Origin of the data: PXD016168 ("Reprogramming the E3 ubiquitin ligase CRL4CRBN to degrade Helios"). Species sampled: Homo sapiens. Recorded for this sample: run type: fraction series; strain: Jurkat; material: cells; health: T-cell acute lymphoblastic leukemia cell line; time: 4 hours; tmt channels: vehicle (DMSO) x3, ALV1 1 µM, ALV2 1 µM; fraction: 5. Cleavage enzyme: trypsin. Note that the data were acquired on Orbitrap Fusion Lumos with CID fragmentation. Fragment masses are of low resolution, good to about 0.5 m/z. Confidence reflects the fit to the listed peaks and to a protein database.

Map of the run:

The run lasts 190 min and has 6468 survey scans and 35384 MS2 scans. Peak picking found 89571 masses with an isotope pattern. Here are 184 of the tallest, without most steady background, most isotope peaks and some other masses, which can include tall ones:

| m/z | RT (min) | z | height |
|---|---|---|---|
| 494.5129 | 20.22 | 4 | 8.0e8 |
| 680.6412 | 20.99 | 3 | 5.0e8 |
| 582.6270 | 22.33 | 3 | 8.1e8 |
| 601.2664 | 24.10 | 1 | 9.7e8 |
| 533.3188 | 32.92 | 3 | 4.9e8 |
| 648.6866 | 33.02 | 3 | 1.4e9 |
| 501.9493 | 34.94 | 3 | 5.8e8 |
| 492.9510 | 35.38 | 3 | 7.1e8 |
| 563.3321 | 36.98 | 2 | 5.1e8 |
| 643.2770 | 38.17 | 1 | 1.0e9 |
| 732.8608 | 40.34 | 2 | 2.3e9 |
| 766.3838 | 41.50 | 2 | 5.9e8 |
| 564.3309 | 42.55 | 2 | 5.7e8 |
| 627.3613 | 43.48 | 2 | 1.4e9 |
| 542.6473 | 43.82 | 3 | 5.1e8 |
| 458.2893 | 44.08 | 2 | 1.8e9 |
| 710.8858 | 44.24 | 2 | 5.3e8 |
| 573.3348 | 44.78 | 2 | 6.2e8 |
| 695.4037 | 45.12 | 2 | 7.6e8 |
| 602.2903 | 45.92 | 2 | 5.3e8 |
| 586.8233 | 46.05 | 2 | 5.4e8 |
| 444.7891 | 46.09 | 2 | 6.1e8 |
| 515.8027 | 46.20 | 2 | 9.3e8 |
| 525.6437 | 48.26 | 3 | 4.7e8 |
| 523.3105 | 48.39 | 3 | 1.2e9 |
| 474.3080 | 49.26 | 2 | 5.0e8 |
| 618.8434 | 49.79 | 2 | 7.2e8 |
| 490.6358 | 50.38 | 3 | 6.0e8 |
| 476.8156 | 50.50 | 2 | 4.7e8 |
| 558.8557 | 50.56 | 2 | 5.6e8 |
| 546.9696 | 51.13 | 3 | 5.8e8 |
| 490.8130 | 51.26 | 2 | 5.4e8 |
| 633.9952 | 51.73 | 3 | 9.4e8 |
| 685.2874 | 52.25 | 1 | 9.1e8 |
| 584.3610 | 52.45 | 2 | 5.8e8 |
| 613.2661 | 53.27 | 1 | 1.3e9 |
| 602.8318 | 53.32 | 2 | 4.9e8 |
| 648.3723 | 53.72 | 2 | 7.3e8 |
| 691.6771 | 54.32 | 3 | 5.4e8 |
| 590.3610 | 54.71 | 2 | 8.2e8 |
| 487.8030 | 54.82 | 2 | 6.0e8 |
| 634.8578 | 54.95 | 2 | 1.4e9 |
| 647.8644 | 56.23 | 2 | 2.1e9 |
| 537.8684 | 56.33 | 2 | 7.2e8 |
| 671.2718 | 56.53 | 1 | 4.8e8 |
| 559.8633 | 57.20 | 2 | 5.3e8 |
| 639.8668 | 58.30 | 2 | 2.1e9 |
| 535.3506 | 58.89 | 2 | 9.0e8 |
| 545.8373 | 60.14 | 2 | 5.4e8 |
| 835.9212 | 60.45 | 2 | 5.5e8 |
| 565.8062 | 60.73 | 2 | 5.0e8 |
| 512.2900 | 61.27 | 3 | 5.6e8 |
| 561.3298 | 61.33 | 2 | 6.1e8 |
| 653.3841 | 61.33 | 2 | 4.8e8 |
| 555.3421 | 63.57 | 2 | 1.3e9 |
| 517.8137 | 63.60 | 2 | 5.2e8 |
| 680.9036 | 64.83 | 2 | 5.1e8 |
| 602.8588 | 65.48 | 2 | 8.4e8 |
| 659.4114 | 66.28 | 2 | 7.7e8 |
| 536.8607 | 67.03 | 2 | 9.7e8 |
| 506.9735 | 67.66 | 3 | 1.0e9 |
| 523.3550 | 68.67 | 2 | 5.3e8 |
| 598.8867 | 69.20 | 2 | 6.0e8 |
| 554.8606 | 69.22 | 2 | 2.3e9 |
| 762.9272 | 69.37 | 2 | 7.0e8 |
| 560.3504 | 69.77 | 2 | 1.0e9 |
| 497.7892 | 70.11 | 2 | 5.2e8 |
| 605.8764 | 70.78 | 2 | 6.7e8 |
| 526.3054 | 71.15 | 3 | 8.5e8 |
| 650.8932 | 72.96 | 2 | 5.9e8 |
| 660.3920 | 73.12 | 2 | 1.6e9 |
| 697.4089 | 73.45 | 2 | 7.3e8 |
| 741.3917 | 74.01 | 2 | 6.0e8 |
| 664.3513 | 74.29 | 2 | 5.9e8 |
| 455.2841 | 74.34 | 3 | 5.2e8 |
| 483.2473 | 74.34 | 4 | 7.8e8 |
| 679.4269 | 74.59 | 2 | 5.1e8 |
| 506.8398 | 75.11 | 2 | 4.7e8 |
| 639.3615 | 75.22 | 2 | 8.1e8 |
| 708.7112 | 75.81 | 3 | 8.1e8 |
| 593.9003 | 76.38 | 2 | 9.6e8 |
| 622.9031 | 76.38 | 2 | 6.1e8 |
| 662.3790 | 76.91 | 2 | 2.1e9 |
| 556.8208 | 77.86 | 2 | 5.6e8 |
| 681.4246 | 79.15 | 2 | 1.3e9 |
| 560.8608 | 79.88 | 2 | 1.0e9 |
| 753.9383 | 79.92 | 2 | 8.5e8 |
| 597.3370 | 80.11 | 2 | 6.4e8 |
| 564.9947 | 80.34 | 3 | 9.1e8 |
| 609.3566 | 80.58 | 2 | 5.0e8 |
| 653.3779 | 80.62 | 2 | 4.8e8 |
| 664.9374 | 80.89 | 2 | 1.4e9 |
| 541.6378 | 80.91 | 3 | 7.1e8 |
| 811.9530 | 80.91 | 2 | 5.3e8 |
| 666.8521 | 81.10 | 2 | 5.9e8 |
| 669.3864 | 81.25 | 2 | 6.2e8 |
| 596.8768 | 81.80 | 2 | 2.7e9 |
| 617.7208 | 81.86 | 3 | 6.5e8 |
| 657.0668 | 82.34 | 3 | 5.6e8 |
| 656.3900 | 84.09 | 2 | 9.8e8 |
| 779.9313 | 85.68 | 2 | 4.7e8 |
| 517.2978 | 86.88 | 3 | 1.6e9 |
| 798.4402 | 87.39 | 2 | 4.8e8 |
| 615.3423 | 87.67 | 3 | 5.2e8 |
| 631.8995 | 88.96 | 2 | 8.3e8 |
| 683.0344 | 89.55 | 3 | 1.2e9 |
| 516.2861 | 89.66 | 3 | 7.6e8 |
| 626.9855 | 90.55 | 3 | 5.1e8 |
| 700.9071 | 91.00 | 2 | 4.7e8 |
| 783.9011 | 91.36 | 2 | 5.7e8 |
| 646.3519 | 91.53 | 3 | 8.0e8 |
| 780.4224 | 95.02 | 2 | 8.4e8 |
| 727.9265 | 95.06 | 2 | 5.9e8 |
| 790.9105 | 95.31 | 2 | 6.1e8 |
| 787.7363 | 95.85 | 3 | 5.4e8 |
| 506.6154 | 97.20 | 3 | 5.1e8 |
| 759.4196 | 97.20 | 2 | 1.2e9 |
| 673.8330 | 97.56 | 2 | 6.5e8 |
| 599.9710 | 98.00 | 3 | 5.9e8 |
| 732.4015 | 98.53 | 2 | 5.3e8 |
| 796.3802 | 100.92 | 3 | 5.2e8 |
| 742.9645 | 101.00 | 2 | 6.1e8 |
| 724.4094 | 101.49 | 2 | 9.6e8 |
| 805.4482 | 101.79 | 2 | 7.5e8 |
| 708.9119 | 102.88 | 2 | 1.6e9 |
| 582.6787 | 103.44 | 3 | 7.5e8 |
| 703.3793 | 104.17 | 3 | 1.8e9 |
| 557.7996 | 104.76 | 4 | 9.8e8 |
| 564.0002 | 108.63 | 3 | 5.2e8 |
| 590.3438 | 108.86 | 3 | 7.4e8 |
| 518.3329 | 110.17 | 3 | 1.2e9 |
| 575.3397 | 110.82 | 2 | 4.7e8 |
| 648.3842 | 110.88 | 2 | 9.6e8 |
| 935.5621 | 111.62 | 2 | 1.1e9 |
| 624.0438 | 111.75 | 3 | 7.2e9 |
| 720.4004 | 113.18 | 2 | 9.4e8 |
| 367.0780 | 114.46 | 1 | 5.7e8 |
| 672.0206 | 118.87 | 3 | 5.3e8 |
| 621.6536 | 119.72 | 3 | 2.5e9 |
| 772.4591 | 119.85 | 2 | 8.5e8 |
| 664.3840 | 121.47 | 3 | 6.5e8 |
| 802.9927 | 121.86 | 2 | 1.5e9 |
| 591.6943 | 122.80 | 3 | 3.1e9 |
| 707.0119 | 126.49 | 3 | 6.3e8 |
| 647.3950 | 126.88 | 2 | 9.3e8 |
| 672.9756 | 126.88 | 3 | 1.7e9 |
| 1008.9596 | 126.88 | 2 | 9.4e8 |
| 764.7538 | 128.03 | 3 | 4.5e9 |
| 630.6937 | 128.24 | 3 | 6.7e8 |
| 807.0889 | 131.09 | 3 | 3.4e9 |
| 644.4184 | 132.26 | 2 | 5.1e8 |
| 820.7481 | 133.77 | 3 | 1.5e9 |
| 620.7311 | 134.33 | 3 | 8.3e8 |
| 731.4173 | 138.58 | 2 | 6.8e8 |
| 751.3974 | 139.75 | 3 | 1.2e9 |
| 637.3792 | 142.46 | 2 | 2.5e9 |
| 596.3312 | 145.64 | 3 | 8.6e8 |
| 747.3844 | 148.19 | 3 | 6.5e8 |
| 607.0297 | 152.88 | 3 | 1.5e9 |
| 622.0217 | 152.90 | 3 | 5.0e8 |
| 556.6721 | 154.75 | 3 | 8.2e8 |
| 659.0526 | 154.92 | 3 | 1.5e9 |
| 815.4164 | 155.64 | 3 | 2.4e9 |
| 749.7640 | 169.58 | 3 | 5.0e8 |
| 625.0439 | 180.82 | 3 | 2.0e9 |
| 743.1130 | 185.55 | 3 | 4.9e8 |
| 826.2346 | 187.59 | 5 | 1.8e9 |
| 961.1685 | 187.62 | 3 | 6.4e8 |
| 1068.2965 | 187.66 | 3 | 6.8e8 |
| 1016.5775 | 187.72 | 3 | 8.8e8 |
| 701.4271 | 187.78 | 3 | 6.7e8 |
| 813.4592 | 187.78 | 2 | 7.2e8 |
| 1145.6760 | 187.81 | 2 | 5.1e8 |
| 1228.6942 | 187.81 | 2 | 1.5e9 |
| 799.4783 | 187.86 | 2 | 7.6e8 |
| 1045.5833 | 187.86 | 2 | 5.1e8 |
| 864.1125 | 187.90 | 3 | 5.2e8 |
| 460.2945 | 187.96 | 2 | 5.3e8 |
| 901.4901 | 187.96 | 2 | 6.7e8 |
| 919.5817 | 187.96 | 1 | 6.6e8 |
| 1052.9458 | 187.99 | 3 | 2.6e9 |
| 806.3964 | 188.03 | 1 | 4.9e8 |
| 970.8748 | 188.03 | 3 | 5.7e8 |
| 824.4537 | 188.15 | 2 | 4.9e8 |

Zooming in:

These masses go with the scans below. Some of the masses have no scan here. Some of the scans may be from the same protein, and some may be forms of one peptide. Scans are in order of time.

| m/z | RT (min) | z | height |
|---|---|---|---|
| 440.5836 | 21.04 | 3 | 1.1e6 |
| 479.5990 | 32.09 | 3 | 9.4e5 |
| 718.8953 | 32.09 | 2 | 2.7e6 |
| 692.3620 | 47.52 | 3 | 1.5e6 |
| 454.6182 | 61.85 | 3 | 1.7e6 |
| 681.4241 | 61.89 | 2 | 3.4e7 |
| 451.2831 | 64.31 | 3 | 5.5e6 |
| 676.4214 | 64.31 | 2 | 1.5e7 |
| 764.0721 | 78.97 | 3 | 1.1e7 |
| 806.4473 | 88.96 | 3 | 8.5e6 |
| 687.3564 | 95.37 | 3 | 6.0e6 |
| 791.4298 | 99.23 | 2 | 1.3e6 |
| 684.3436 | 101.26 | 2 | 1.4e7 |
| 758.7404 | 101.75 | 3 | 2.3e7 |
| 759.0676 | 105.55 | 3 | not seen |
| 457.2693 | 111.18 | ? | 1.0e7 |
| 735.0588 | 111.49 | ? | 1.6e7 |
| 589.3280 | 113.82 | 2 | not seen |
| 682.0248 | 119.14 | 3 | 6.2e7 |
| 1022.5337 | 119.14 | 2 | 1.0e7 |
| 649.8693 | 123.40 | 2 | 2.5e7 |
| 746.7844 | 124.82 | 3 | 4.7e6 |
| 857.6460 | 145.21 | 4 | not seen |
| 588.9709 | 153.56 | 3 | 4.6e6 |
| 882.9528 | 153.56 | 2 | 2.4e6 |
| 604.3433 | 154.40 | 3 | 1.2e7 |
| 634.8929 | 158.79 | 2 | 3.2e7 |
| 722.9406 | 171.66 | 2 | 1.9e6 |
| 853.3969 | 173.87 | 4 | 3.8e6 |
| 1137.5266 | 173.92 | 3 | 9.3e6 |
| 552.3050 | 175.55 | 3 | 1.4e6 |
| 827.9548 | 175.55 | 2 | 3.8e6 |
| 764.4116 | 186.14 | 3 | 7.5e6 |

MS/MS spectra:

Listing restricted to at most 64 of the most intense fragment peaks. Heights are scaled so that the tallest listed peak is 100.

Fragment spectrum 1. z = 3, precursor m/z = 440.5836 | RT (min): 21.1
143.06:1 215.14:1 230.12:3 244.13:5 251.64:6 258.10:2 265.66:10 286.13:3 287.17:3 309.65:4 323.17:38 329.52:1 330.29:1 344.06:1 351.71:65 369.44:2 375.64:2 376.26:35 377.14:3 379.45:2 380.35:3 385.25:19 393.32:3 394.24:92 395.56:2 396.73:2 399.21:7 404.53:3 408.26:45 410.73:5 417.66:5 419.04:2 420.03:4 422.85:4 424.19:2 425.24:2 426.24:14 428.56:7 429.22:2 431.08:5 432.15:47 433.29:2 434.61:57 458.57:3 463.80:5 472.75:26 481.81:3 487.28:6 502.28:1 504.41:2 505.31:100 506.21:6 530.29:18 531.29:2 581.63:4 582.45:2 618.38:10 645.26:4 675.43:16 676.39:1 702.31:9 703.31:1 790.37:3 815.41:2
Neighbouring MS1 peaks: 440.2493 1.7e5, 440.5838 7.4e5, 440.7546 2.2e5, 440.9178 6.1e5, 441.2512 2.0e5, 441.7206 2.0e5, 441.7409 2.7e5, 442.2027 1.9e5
Ions assigned: 376.26 [y1], 505.31 [y2], 618.38 [y3], 675.43 [y4], 790.37 [y5], 393.32 [b1], 530.29 [b2], 265.66 [b2++], 645.26 [b3], 323.17 [b3++], 702.31 [b4], 351.71 [b4++], 815.41 [b5], 408.26 [b5++], 472.75 [b6++], 487.28 [y2-H2O], 434.61 [parent-H2O+++], 377.14 [y1 M+1], 506.21 [y2 M+1], 531.29 [b2 M+1], 676.39 [y4 M+1], 703.31 [b4 M+1]
Putative peptide: (tmt)-YHDGIEK(tmt) 0.99

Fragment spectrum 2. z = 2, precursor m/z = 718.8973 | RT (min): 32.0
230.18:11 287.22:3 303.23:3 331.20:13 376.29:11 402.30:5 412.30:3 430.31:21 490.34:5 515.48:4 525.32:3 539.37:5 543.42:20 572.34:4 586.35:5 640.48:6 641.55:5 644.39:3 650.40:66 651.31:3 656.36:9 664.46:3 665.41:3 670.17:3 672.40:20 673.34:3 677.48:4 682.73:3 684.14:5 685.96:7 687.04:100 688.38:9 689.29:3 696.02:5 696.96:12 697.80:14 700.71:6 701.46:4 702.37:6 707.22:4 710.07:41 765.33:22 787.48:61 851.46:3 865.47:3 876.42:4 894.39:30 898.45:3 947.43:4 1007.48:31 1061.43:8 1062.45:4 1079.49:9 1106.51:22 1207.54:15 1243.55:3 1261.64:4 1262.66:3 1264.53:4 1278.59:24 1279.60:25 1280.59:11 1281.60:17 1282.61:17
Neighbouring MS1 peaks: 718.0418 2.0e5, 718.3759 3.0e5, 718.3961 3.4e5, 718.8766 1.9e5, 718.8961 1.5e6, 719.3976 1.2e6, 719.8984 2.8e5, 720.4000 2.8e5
Ions assigned: 376.29 [y1], 490.34 [y2], 650.40 [y3], 765.33 [y4], 894.39 [y5], 1007.48 [y6], 1106.51 [y7], 331.20 [b1], 430.31 [b2], 543.42 [b3], 672.40 [b4], 787.48 [b5], 947.43 [b6], 1061.43 [b7], 876.42 [y5-H2O], 412.30 [b2-H2O], 525.32 [b3-H2O], 303.23 [a1], 402.30 [a2], 515.48 [a3], 644.39 [a4], 710.07 [parent-H2O++], 651.31 [y3 M+1], 673.34 [b4 M+1], 1062.45 [b7 M+1]
Putative peptide: (tmt)-TVIEDC(cam)NK(tmt) 0.99

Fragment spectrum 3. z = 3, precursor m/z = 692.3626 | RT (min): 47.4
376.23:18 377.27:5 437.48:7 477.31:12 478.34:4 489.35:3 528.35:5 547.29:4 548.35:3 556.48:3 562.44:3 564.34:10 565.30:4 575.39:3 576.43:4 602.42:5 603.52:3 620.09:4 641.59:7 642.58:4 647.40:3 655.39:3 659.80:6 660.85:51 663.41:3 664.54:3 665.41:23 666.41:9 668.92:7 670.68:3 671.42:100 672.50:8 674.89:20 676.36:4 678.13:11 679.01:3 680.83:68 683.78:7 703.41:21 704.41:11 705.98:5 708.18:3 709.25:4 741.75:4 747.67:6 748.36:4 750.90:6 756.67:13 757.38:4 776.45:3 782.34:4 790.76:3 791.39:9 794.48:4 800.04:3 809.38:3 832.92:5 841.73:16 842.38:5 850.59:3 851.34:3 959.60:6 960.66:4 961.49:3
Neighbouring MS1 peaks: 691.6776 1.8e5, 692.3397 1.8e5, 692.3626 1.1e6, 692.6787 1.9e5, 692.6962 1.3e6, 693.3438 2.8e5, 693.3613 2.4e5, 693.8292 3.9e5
Ions assigned: 376.23 [y1], 477.31 [y2], 564.34 [y3], 665.41 [y4], 794.48 [y5], 602.42 [b4], 703.41 [b5], 756.67 [b12++], 647.40 [y4-H2O], 776.45 [y5-H2O], 377.27 [y1 M+1], 478.34 [y2 M+1], 565.30 [y3 M+1], 666.41 [y4 M+1], 704.41 [b5 M+1]
Putative peptide: (tmt)-ISTATPYM(ox)NGETSTK(tmt) 0.99

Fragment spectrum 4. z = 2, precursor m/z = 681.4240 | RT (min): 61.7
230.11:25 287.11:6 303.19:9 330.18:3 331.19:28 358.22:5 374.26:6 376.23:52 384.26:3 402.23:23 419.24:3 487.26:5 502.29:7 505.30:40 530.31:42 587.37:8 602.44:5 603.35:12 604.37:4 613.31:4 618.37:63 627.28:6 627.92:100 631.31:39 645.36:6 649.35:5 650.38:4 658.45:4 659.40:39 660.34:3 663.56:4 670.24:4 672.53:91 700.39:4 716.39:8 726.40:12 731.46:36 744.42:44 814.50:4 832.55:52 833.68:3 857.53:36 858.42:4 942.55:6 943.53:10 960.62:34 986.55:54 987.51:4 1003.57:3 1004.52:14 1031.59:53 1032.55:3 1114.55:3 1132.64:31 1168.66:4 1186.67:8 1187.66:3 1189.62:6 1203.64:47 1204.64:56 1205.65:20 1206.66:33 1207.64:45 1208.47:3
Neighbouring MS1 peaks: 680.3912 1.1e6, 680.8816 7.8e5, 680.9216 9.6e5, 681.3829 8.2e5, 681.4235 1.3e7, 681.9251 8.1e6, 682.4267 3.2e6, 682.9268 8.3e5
Ions assigned: 376.23 [y1], 505.30 [y2], 618.37 [y3], 731.46 [y4], 832.55 [y5], 960.62 [y6], 1031.59 [y7], 331.19 [b1], 402.23 [b2], 530.31 [b3], 631.31 [b4], 744.42 [b5], 857.53 [b6], 986.55 [b7], 358.22 [y1-H2O], 487.26 [y2-H2O], 814.50 [y5-H2O], 942.55 [y6-H2O], 943.53 [y6-NH3], 384.26 [b2-H2O], 613.31 [b4-H2O], 726.40 [b5-H2O], 303.19 [a1], 374.26 [a2], 502.29 [a3], 603.35 [a4], 716.39 [a5], 672.53 [parent-H2O++], 833.68 [y5 M+1], 858.42 [b6 M+1], 987.51 [b7 M+1], 1032.55 [y7 M+1]
Putative peptide: (tmt)-TAQTILEK(tmt) 0.99

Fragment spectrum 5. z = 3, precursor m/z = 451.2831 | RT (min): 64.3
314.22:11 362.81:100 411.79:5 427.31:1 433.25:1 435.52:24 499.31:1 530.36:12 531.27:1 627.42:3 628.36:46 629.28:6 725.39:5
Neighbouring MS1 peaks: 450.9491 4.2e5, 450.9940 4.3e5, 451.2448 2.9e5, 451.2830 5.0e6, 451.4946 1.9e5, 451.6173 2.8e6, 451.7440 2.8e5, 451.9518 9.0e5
Ions assigned: 433.25 [y2], 530.36 [y3], 627.42 [y4], 314.22 [y4++], 362.81 [y5++], 499.31 [b3], 628.36 [b4], 725.39 [b5], 411.79 [b6++], 531.27 [y3 M+1], 629.28 [b4 M+1]
Putative peptide: (tmt)-VGLEPPPGK(tmt) 0.99

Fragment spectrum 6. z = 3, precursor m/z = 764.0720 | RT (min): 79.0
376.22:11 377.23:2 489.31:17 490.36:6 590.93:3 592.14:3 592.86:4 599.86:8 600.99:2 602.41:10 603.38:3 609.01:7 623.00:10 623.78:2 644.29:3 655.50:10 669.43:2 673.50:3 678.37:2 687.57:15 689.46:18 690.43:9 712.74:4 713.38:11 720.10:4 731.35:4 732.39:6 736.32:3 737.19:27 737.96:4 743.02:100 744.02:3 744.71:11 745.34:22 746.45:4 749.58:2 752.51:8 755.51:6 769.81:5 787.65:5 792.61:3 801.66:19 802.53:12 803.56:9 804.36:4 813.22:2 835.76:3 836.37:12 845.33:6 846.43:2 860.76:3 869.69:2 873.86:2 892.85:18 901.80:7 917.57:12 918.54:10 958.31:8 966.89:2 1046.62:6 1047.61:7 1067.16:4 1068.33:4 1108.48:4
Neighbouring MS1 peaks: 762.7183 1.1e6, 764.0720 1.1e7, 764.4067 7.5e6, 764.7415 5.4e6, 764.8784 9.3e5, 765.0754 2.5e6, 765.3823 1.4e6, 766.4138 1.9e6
Ions assigned: 376.22 [y1], 489.31 [y2], 602.41 [y3], 689.46 [y4], 802.53 [y5], 917.57 [y6], 1046.62 [y7], 644.29 [b4], 745.34 [b5], 623.00 [b9++], 687.57 [b10++], 744.71 [b11++], 801.66 [b12++], 836.37 [b13-NH3++ or b13-H2O++], 892.85 [b14-NH3++ or b14-H2O++], 958.31 [b15++ or y15-NH3++], 377.23 [y1 M+1], 490.36 [y2 M+1], 603.38 [y3 M+1], 690.43 [y4 M+1], 746.45 [b5 M+1]
Putative peptide: (tmt)-EGEVTTM(ox)NHEDLSLLK(tmt) 0.99

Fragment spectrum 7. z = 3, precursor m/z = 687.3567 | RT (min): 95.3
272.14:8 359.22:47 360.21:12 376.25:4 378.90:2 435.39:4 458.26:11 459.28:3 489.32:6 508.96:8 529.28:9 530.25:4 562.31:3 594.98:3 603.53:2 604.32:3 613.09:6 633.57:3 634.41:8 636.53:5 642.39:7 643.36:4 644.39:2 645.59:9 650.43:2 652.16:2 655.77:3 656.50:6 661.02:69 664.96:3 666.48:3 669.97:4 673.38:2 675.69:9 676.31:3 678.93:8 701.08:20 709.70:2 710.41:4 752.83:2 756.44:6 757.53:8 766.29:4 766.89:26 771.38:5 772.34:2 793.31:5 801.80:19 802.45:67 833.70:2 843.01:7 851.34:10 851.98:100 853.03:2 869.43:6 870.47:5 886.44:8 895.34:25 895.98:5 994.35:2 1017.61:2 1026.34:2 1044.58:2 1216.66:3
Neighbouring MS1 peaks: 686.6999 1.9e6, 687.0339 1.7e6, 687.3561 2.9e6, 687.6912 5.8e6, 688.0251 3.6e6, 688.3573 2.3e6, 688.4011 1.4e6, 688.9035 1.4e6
Ions assigned: 272.14 [y2], 359.22 [y3], 458.26 [y4], 529.28 [y5], 642.39 [y6], 771.38 [y7], 1044.58 [y10], 752.83 [y14++], 756.44 [b5], 869.43 [b6], 594.98 [b9++], 645.59 [b10++], 801.80 [b13++], 851.34 [b14++], 895.34 [b15++], 701.08 [b11-H2O++], 757.53 [b12-H2O++], 886.44 [b15-H2O++ or b15-NH3++], 360.21 [y3 M+1], 459.28 [y4 M+1], 530.25 [y5 M+1], 643.36 [y6 M+1], 772.34 [y7 M+1]
Putative peptide: (tmt)-TPQEAIM(ox)DGTEIAVSPR 0.99

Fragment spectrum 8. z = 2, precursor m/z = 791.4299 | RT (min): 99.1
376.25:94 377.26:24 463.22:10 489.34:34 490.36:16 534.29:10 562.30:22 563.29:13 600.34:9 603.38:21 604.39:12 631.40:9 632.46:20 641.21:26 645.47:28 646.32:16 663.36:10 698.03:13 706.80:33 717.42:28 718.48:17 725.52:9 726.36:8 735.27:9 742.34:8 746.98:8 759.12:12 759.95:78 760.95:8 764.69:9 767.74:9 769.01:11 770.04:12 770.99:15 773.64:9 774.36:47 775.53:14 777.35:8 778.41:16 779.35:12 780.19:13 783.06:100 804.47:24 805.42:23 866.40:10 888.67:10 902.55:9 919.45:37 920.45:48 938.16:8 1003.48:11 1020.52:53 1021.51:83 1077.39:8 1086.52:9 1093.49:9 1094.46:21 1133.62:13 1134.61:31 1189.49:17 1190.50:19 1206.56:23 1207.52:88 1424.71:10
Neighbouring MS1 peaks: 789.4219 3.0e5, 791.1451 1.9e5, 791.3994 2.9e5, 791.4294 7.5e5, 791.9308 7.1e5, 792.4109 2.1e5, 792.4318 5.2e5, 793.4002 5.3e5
Ions assigned: 376.25 [y1], 489.34 [y2], 603.38 [y3], 717.42 [y4], 804.47 [y5], 919.45 [y6], 1020.52 [y7], 1133.62 [y8], 706.80 [y10++], 742.34 [y11++], 562.30 [b5], 663.36 [b6], 778.41 [b7], 1093.49 [b10], 1206.56 [b11], 1003.48 [y7-NH3], 1189.49 [b11-NH3], 534.29 [a5], 377.26 [y1 M+1], 718.48 [y4 M+1]
Putative peptide: VAMFLTDSNNIK(tmt) 0.99

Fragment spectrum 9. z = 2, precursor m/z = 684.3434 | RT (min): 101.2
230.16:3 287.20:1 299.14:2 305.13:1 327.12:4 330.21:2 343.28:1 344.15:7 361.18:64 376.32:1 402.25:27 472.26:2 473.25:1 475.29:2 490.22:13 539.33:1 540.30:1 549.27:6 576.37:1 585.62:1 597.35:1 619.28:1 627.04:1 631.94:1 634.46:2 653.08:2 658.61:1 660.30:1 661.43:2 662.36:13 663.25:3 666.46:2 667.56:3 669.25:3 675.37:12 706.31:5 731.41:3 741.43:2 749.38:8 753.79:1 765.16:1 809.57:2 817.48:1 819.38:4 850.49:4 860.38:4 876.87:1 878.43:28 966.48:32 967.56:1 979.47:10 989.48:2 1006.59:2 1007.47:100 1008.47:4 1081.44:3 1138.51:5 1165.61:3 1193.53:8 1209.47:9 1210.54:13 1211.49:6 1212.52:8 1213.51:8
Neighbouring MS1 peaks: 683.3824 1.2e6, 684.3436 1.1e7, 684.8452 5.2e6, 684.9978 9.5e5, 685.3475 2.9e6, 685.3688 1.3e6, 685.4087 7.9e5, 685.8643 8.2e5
Ions assigned: 361.18 [y2], 490.22 [y3], 706.31 [y5], 819.38 [y6], 966.48 [y7], 1081.44 [y8], 402.25 [b2], 549.27 [b3], 662.36 [b4], 749.38 [b5], 878.43 [b6], 1007.47 [b7], 1193.53 [b8], 344.15 [y2-NH3], 731.41 [b5-H2O], 860.38 [b6-H2O], 989.48 [b7-H2O], 634.46 [a4], 850.49 [a6], 979.47 [a7], 1165.61 [a8], 675.37 [parent-H2O++], 663.25 [b4 M+1], 967.56 [y7 M+1], 1008.47 [b7 M+1]
Putative peptide: (tmt)-GDFLSEEWR 0.99

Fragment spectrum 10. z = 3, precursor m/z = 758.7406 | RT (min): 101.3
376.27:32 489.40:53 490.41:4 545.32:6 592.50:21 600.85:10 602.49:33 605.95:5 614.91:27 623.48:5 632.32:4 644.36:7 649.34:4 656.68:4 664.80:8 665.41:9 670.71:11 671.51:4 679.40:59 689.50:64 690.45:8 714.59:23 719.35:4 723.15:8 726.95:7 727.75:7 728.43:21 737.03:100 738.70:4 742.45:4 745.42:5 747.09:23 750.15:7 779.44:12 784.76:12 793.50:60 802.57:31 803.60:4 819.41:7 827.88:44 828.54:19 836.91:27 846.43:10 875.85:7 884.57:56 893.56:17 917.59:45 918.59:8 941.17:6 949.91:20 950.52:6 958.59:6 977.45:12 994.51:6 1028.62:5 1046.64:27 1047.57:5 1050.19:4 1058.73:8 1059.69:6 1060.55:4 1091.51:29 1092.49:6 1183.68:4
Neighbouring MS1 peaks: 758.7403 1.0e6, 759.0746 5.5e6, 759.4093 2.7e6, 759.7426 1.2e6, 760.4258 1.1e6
Relative to scan 6, this peptide measures about 15.99 Da lighter. Recurring here: scan 6's b5, y1, y2, y3, y4, y5, y6 and y7. Shifted by that mass, divided by the ion's charge: that scan's b9++ to 614.91, b10++ to 679.40, b11++ to 737.03, b12++ to 793.50.
Ions assigned: 376.27 [y1], 489.40 [y2], 602.49 [y3], 689.50 [y4], 802.57 [y5], 917.59 [y6], 1046.64 [y7], 1183.68 [y8], 592.50 [y8++], 649.34 [y9++], 958.59 [y15++], 545.32 [b3], 644.36 [b4], 745.42 [b5], 846.43 [b6], 977.45 [b7], 1091.51 [b8], 614.91 [b9++], 679.40 [b10++], 737.03 [b11++], 793.50 [b12++], 836.91 [b13++], 893.56 [b14++], 1028.62 [y7-H2O], 827.88 [b13-H2O++], 884.57 [b14-H2O++], 490.41 [y2 M+1], 690.45 [y4 M+1], 803.60 [y5 M+1], 918.59 [y6 M+1], 1047.57 [y7 M+1], 1092.49 [b8 M+1]
Putative peptide: (tmt)-EGEVTTMNHEDLSLLK(tmt) 0.99

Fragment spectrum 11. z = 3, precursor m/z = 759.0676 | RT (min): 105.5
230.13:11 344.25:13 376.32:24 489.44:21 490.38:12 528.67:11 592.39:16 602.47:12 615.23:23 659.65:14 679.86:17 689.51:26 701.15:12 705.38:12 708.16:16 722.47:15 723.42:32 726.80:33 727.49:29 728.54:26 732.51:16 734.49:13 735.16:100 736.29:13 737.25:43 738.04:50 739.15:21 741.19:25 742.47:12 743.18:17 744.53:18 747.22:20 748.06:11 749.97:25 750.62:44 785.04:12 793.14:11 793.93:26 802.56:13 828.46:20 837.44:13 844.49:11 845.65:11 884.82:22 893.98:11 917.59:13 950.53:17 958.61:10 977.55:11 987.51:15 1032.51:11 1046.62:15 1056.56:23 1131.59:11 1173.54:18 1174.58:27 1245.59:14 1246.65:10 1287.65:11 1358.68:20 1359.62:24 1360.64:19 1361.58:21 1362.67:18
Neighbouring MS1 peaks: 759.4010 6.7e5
Against scan 10, the neutral mass is about 0.98 Da heavier. Recurring here: that scan's y1, y2, y3, y4, y5, y6, y7 and y8++.
Ions assigned: 376.32 [y1], 489.44 [y2], 602.47 [y3], 689.51 [y4], 802.56 [y5], 917.59 [y6], 1046.62 [y7], 592.39 [y8++], 977.55 [b7], 1358.68 [b10], 679.86 [b10++], 737.25 [b11++], 793.93 [b12++], 837.44 [b13++], 893.98 [b14++], 727.49 [b5-H2O], 785.04 [b12-H2O++], 828.46 [b6-H2O or b13-H2O++]
Putative peptide: (tmt)-EGEVTTMN(deam)HEDLSLLK(tmt) 0.98

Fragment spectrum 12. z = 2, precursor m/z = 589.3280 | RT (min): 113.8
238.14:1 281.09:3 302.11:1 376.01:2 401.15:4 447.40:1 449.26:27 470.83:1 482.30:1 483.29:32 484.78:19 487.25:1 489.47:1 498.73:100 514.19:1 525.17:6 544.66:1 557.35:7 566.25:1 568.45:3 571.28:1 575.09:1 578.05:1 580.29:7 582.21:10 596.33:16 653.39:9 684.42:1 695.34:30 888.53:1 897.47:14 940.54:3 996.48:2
Ions assigned: 281.09 [y2], 525.17 [y4], 582.21 [y5], 695.34 [y6], 483.29 [b3], 596.33 [b4], 653.39 [b5], 897.47 [b7], 996.48 [b8], 568.45 [a4], 580.29 [parent-H2O++]
Putative peptide: (tmt)-GPVLGPM(ox)VY 0.99

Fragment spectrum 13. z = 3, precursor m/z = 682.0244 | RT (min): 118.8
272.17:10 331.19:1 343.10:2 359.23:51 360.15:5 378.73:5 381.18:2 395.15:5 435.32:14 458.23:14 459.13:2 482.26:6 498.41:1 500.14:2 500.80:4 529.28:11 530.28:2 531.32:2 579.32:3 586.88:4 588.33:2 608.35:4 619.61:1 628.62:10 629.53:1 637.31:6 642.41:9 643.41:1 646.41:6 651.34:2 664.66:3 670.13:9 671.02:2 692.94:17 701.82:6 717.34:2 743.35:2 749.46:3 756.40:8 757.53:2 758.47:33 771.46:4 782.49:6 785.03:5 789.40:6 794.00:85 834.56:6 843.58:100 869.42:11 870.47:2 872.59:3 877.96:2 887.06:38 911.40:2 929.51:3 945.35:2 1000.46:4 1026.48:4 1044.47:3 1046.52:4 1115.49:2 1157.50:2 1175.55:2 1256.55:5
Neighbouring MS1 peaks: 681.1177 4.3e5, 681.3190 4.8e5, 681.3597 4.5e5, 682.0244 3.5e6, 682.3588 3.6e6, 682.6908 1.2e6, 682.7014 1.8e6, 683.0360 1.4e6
Compared with scan 7, this peptide measures about 16.00 Da lighter. Shared peaks include that scan's b6, y2, y3, y4, y5, y6, y7 and y10. Moved by the same mass, divided by the ion's charge: that scan's b9++ to 586.88, b10++ to 637.31, b13++ to 794.00, b14++ to 843.58, b15++ to 887.06.
Ions assigned: 272.17 [y2], 359.23 [y3], 458.23 [y4], 529.28 [y5], 642.41 [y6], 771.46 [y7], 872.59 [y8], 929.51 [y9], 1044.47 [y10], 1175.55 [y11], 588.33 [y11++], 331.19 [b1], 756.40 [b5], 869.42 [b6], 435.32 [b6++], 1000.46 [b7], 1115.49 [b8], 586.88 [b9++], 637.31 [b10++], 701.82 [b11++], 758.47 [b12++], 794.00 [b13++], 843.58 [b14++], 887.06 [b15++], 1026.48 [y10-H2O], 579.32 [y11-H2O++], 1256.55 [b10-NH3], 628.62 [b10-H2O++], 692.94 [b11-H2O++], 749.46 [b12-H2O++], 785.03 [b13-H2O++], 834.56 [b14-H2O++], 360.15 [y3 M+1], 459.13 [y4 M+1], 530.28 [y5 M+1], 643.41 [y6 M+1], 757.53 [b5 M+1], 870.47 [b6 M+1]
Putative peptide: (tmt)-TPQEAIMDGTEIAVSPR 0.99

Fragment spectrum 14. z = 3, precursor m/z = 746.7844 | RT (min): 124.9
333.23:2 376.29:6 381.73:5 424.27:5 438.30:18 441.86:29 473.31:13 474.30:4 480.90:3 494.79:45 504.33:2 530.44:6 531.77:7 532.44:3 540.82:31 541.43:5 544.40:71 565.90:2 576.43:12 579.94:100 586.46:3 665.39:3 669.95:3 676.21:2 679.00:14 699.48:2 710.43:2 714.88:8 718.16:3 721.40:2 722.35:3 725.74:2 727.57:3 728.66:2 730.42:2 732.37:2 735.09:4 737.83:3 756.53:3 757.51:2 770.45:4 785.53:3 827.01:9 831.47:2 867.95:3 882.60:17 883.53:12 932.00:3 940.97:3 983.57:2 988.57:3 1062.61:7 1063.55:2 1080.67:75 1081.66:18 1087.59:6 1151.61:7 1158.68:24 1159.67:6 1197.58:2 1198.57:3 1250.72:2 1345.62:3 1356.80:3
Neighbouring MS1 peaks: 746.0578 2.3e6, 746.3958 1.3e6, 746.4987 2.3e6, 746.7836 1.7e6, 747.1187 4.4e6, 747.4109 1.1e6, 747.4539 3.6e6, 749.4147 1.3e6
Ions assigned: 376.29 [y1], 504.33 [y2], 785.53 [y5], 882.60 [y6], 441.86 [y6++], 983.57 [y7], 1080.67 [y8], 540.82 [y8++], 1151.61 [y9], 576.43 [y9++], 1250.72 [y10], 665.39 [b4], 333.23 [b4++], 381.73 [b5++], 438.30 [b6++], 988.57 [b7], 494.79 [b7++], 1087.59 [b8], 544.40 [b8++], 1158.68 [b9], 579.94 [b9++], 1356.80 [b11], 679.00 [b11++], 727.57 [b12++], 867.95 [b15++], 932.00 [b16++], 1062.61 [y8-H2O], 883.53 [y6 M+1], 1063.55 [y8-H2O M+1], 1081.66 [y8 M+1], 1159.67 [b9 M+1]
Putative peptide: (tmt)-HSPNPLLVAPTPPALQK(tmt) 0.99

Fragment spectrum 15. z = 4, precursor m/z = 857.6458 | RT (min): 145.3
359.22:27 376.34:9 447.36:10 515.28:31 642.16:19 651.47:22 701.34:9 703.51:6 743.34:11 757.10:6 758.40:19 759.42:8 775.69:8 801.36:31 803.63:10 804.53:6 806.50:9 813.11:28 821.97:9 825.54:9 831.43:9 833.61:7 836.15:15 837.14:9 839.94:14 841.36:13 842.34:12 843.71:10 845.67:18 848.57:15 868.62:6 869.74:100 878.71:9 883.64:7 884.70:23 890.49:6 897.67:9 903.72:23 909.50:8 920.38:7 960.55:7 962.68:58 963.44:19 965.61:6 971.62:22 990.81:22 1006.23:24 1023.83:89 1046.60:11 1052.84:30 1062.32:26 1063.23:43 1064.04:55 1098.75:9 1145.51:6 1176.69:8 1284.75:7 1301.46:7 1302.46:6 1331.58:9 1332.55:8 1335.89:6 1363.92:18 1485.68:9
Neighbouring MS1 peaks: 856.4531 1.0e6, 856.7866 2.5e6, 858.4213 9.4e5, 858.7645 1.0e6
Ions assigned: 359.22 [y3], 515.28 [y5], 701.34 [y6], 758.40 [y7], 960.55 [y9], 1301.46 [y12], 651.47 [y12++], 845.67 [y15++], 1023.83 [y27+++], 813.11 [b12++], 869.74 [b13++], 962.68 [b14++], 1006.23 [b15++], 1063.23 [b16++], 1176.69 [b18++], 841.36 [y8-H2O], 743.34 [y14-H2O++], 1363.92 [b22++ or y24-H2O++], 759.42 [y7 M+1], 1302.46 [y12 M+1]
Putative peptide: (tmt)-QEVPHDGPM(ox)C(cam)DLLWSDPEDTTGWGVSPR with an M+1 precursor 0.85

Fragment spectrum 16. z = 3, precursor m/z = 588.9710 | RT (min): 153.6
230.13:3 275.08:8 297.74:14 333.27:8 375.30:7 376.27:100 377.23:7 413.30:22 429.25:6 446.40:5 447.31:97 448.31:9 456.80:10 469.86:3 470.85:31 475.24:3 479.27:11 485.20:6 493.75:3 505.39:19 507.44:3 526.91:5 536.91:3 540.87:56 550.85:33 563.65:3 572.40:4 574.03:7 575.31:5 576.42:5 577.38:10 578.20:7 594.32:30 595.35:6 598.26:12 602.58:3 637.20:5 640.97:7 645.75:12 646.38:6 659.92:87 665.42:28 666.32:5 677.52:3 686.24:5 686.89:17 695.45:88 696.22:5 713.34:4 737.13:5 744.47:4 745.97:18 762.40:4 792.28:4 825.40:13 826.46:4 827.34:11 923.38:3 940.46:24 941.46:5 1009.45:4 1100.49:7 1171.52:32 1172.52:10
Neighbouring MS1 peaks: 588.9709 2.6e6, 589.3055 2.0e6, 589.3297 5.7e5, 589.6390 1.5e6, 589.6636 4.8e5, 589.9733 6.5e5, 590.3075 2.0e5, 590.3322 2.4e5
Ions assigned: 376.27 [y1], 447.31 [y2], 594.32 [y3], 297.74 [y3++], 665.42 [y4], 333.27 [y4++], 825.40 [y5], 413.30 [y5++], 469.86 [y6++], 526.91 [y7++], 640.97 [y9++], 745.97 [y11++], 275.08 [b2], 485.20 [b4], 598.26 [b5], 713.34 [b6], 827.34 [b7], 940.46 [b8], 470.85 [b8++], 1100.49 [b9], 550.85 [b9++], 1171.52 [b10], 659.92 [b11++], 695.45 [b12++], 429.25 [y2-H2O], 575.31 [y8-H2O++], 923.38 [b8-NH3], 577.38 [y3-NH3 or b10-H2O++], 377.23 [y1 M+1], 448.31 [y2 M+1], 595.35 [y3 M+1], 666.32 [y4 M+1], 826.46 [y5 M+1], 941.46 [b8 M+1], 1172.52 [b10 M+1]
Putative peptide: NC(cam)PLIDNIC(cam)AFAK(tmt) 0.99

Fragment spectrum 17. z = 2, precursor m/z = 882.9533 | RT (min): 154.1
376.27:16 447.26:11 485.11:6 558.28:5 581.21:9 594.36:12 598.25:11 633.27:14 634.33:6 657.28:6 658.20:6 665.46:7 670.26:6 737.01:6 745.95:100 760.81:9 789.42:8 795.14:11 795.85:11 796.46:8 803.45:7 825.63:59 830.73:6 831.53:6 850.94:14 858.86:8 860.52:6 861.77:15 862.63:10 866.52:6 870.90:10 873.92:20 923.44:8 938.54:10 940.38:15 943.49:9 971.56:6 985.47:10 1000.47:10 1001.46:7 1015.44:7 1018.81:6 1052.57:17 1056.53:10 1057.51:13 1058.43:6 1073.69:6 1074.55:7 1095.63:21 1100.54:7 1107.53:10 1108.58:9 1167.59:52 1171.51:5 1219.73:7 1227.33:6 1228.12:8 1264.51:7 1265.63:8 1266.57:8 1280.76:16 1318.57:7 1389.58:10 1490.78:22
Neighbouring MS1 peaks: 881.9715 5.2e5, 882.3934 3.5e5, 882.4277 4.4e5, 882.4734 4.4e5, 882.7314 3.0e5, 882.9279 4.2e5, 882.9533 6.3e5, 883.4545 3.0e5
The same neutral mass as scan 16, in a different charge state and at about the same time. The peaks in common include scan 16's b9, b10, y1, y2, y3, y4, y5 and y11++.
Ions assigned: 376.27 [y1], 447.26 [y2], 594.36 [y3], 665.46 [y4], 825.63 [y5], 938.54 [y6], 1052.57 [y7], 1167.59 [y8], 1280.76 [y9], 1490.78 [y11], 745.95 [y11++], 485.11 [b4], 598.25 [b5], 940.38 [b8], 1100.54 [b9], 1171.51 [b10], 1318.57 [b11], 1389.58 [b12], 737.01 [y11-H2O++], 581.21 [b5-NH3], 923.44 [b8-NH3], 873.92 [parent-H2O++]
Putative peptide: NC(cam)PLIDNIC(cam)AFAK(tmt) 0.99

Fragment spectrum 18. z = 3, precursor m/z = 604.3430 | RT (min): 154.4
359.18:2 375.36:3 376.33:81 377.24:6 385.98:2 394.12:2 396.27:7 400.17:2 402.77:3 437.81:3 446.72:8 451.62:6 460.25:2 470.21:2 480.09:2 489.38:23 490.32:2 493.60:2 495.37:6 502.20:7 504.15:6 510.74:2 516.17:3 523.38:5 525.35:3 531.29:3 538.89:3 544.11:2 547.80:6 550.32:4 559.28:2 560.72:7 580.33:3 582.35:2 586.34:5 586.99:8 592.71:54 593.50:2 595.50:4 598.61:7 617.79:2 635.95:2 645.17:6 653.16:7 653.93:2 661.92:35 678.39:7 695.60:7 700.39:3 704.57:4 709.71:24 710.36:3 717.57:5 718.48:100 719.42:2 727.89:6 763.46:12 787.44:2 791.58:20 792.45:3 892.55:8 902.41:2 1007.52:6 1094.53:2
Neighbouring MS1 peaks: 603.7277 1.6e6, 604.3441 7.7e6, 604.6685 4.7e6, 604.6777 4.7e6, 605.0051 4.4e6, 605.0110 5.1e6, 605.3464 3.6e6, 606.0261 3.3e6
Relative to scan 8, the neutral mass is about 229.16 Da heavier. The peaks in common include that scan's y1, y2 and y4. Moved by the same mass: scan 8's b5 to 791.58, b6 to 892.55, b7 to 1007.52.
Ions assigned: 376.33 [y1], 489.38 [y2], 717.57 [y4], 402.77 [y5++], 531.29 [b3], 678.39 [b4], 791.58 [b5], 892.55 [b6], 1007.52 [b7], 1094.53 [b8], 547.80 [b8++], 661.92 [b10++], 718.48 [b11++], 787.44 [y5-NH3], 709.71 [b11-H2O++], 763.46 [a5], 377.24 [y1 M+1], 490.32 [y2 M+1], 792.45 [b5 M+1]
Putative peptide: (tmt)-VAMFLTDSNNIK(tmt) 0.99

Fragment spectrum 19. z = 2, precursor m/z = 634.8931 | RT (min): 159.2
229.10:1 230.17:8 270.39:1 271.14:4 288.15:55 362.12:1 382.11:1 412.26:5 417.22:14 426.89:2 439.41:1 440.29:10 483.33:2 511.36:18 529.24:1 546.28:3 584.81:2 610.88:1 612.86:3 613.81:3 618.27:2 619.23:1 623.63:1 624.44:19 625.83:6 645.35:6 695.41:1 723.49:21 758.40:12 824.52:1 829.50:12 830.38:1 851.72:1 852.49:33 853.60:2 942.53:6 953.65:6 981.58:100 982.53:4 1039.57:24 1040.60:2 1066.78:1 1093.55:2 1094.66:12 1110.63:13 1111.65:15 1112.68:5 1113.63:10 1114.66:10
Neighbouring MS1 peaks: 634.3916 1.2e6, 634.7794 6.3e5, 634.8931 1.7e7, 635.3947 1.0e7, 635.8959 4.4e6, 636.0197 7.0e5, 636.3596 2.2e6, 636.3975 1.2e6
Ions assigned: 288.15 [y2], 417.22 [y3], 546.28 [y4], 645.35 [y5], 758.40 [y6], 829.50 [y7], 942.53 [y8], 440.29 [b2], 511.36 [b3], 624.44 [b4], 723.49 [b5], 852.49 [b6], 981.58 [b7], 1094.66 [b8], 271.14 [y2-NH3], 412.26 [a2], 483.33 [a3], 953.65 [a7], 625.83 [parent-H2O++], 830.38 [y7 M+1], 853.60 [b6 M+1], 982.53 [b7 M+1]
Putative peptide: (tmt)-PLALVEEIR 0.99

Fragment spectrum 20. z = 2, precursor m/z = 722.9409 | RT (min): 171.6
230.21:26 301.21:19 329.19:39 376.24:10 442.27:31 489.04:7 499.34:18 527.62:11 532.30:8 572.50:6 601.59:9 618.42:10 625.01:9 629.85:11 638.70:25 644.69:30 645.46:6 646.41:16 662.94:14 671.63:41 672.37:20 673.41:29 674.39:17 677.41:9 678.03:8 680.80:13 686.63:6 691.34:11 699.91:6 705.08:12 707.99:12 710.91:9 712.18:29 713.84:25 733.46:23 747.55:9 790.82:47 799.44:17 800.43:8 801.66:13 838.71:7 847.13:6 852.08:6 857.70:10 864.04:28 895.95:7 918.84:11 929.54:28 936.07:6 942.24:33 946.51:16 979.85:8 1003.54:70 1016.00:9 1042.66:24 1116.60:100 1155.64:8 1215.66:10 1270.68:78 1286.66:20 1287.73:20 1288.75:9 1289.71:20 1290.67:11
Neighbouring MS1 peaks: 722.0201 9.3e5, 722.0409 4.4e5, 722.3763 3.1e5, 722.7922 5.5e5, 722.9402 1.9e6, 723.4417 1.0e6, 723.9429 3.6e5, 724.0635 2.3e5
Ions assigned: 799.44 [y7], 946.51 [y8], 1003.54 [y9], 1116.60 [y10], 329.19 [b1], 442.27 [b2], 499.34 [b3], 646.41 [b4], 733.46 [b5], 929.54 [b7], 1042.66 [b8], 1155.64 [b9], 1270.68 [b10], 301.21 [a1], 618.42 [a4], 713.84 [parent-H2O++], 800.43 [y7 M+1]
Putative peptide: (tmt)-VLGFSPVIIDR 0.99

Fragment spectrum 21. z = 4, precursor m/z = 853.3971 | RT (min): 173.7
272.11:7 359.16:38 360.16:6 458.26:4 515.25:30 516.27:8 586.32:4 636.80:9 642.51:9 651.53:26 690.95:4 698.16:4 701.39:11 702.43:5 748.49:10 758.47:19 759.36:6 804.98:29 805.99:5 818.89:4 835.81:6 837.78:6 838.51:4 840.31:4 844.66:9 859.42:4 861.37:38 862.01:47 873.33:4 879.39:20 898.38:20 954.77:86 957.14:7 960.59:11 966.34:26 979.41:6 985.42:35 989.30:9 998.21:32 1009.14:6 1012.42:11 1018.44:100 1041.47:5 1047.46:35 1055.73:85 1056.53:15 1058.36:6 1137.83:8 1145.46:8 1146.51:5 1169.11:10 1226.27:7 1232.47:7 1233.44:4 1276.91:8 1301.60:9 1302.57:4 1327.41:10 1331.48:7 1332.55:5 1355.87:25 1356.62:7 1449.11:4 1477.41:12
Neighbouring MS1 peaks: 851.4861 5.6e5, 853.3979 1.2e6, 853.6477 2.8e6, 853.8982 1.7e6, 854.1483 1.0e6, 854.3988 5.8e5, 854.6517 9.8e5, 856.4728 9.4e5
Ions assigned: 272.11 [y2], 359.16 [y3], 458.26 [y4], 515.25 [y5], 701.39 [y6], 758.47 [y7], 859.42 [y8], 960.59 [y9], 1301.60 [y12], 651.53 [y12++], 1018.44 [y27+++], 586.32 [b3], 690.95 [b10++], 748.49 [b11++], 804.98 [b12++], 861.37 [b13++], 954.77 [b14++], 998.21 [b15++], 1055.73 [b16++], 1226.27 [b19++], 1276.91 [b20++], 1327.41 [b21++], 1477.41 [b24++], 1355.87 [b22++ or y24-H2O++], 360.16 [y3 M+1], 516.27 [y5 M+1], 702.43 [y6 M+1], 759.36 [y7 M+1], 1302.57 [y12 M+1]
Putative peptide: (tmt)-QEVPHDGPMC(cam)DLLWSDPEDTTGWGVSPR 0.99

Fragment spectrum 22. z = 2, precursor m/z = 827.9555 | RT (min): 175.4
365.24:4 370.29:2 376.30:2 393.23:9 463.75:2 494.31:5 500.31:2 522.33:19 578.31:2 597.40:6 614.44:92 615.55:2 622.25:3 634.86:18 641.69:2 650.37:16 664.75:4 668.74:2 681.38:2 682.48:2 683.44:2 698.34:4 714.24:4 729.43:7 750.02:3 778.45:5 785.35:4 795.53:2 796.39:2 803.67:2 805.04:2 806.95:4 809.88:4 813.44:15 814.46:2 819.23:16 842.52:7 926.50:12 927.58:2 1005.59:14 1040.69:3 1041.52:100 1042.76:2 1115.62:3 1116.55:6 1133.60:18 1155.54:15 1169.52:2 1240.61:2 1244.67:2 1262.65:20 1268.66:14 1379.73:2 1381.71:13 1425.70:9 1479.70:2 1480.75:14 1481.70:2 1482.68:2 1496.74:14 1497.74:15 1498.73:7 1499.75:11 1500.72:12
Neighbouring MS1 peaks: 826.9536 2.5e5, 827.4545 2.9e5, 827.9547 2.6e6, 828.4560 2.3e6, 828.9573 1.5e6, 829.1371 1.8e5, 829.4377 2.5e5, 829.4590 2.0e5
Ions assigned: 500.31 [y4], 614.44 [y5], 729.43 [y6], 842.52 [y7], 1005.59 [y8], 1133.60 [y9], 1262.65 [y10], 393.23 [b1], 522.33 [b2], 650.37 [b3], 813.44 [b4], 926.50 [b5], 1041.52 [b6], 1155.54 [b7], 1268.66 [b8], 1381.71 [b9], 1480.75 [b10], 370.29 [y3-NH3], 597.40 [y5-NH3], 1115.62 [y9-H2O], 1116.55 [y9-NH3], 1244.67 [y10-H2O], 796.39 [b4-NH3], 494.31 [a2], 622.25 [a3], 785.35 [a4], 819.23 [parent-H2O++], 615.55 [y5 M+1], 814.46 [b4 M+1], 927.58 [b5 M+1], 1481.70 [b10 M+1]
Putative peptide: (tmt)-YEQYLDNLLVR 0.99

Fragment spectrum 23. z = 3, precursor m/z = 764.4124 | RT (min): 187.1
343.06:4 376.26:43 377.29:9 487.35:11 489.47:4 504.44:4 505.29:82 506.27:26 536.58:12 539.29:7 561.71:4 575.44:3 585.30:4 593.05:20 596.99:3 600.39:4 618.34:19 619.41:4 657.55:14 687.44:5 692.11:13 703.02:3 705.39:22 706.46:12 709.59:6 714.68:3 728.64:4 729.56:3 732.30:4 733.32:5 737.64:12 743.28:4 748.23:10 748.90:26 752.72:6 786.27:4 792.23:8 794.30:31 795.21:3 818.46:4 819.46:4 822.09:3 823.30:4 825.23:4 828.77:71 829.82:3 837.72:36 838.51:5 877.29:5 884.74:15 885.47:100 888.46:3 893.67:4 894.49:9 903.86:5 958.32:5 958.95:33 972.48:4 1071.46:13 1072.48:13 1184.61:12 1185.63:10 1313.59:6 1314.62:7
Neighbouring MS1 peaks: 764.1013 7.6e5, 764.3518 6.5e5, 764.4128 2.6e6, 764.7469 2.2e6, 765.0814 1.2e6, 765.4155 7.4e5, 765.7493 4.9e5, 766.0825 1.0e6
Ions assigned: 376.26 [y1], 505.29 [y2], 618.34 [y3], 705.39 [y4], 818.46 [y5], 786.27 [b6], 972.48 [b8], 1071.46 [b9], 536.58 [b9++], 1184.61 [b10], 593.05 [b10++], 1313.59 [b11], 657.55 [b11++], 737.64 [b12++], 794.30 [b13++], 837.72 [b14++], 958.95 [b16++], 687.44 [y4-H2O], 377.29 [y1 M+1], 506.27 [y2 M+1], 619.41 [y3 M+1], 706.46 [y4 M+1], 1185.63 [b10 M+1]
Putative peptide: (tmt)-EGALGEADVIEC(cam)LSLEK(tmt) 0.99

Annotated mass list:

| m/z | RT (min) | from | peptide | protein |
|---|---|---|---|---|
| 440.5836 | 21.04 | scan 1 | (tmt)-YHDGIEK(tmt) | NUF2 |
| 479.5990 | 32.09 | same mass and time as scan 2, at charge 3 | (tmt)-TVIEDC(cam)NK(tmt) | NUF2 |
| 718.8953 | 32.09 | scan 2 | (tmt)-TVIEDC(cam)NK(tmt) | NUF2 |
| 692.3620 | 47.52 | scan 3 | (tmt)-ISTATPYM(ox)NGETSTK(tmt) | PIK3CA |
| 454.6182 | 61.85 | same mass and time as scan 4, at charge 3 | (tmt)-TAQTILEK(tmt) | RNASEH2A |
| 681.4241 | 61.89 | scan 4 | (tmt)-TAQTILEK(tmt) | RNASEH2A |
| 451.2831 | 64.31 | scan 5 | (tmt)-VGLEPPPGK(tmt) | NTPCR |
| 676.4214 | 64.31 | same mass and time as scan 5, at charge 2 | (tmt)-VGLEPPPGK(tmt) | NTPCR |
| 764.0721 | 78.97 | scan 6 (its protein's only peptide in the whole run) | (tmt)-EGEVTTM(ox)NHEDLSLLK(tmt) | SUPV3L1 (rests on one peptide) |
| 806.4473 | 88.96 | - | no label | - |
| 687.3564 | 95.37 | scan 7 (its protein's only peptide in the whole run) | (tmt)-TPQEAIM(ox)DGTEIAVSPR | RING1 (rests on one peptide) |
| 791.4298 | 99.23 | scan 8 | VAMFLTDSNNIK(tmt) | KARS1 |
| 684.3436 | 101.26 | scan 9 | (tmt)-GDFLSEEWR | DOT1L |
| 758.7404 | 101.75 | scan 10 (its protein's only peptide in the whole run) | (tmt)-EGEVTTMNHEDLSLLK(tmt) | SUPV3L1 (rests on one peptide) |
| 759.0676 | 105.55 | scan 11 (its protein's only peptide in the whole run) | (tmt)-EGEVTTMN(deam)HEDLSLLK(tmt) | SUPV3L1 (rests on one peptide) |
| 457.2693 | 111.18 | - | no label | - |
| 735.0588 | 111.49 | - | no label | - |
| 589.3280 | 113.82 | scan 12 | (tmt)-GPVLGPM(ox)VY | RNASEH2A |
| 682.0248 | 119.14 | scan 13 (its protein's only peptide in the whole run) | (tmt)-TPQEAIMDGTEIAVSPR | RING1 (rests on one peptide) |
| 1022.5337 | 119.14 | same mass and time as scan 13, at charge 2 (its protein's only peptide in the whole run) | (tmt)-TPQEAIMDGTEIAVSPR | RING1 (rests on one peptide) |
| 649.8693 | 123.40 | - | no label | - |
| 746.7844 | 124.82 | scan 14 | (tmt)-HSPNPLLVAPTPPALQK(tmt) | DOT1L |
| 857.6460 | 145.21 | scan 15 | (tmt)-QEVPHDGPM(ox)C(cam)DLLWSDPEDTTGWGVSPR with an M+1 precursor | PPP4C |
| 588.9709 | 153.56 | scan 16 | NC(cam)PLIDNIC(cam)AFAK(tmt) | ACSL4 |
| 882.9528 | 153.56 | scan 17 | NC(cam)PLIDNIC(cam)AFAK(tmt) | ACSL4 |
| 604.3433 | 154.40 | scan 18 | (tmt)-VAMFLTDSNNIK(tmt) | KARS1 |
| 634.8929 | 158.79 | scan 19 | (tmt)-PLALVEEIR | NTPCR |
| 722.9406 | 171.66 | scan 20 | (tmt)-VLGFSPVIIDR | CARD19 |
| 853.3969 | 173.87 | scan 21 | (tmt)-QEVPHDGPMC(cam)DLLWSDPEDTTGWGVSPR | PPP4C |
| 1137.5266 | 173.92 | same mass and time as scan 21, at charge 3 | (tmt)-QEVPHDGPMC(cam)DLLWSDPEDTTGWGVSPR | PPP4C |
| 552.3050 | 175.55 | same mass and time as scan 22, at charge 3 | (tmt)-YEQYLDNLLVR | PIK3CA |
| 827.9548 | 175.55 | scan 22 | (tmt)-YEQYLDNLLVR | PIK3CA |
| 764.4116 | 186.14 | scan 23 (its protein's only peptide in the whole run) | (tmt)-EGALGEADVIEC(cam)LSLEK(tmt) | ARL13B (rests on one peptide) |

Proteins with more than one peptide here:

- Scans 1 and 2: 2 peptides of Kinetochore protein Nuf2 (NUF2, Q9BZD4). These scans cover residues 372-379 and 433-439 of its 464 residues.
- Scans 3 and 22: 2 peptides of Phosphatidylinositol 4,5-bisphosphate 3-kinase catalytic subunit alpha isoform (PIK3CA, P42336). These scans cover residues 311-325 and 641-651 of its 1068 residues.
- Scans 4 and 12: 2 peptides of Ribonuclease H2 subunit A (RNASEH2A, O75792). These scans cover residues 39-47 and 240-247 of its 299 residues.
- Scans 5 and 19: 2 peptides of Cancer-related nucleoside-triphosphatase (NTPCR, Q9BSD7). These scans cover residues 65-73 and 151-159 of its 190 residues.
- Scans 9 and 14: 2 peptides of Histone-lysine N-methyltransferase, H3 lysine-79 specific (DOT1L, Q8TEK3). These scans cover residues 221-229 and 470-486 of its 1537 residues.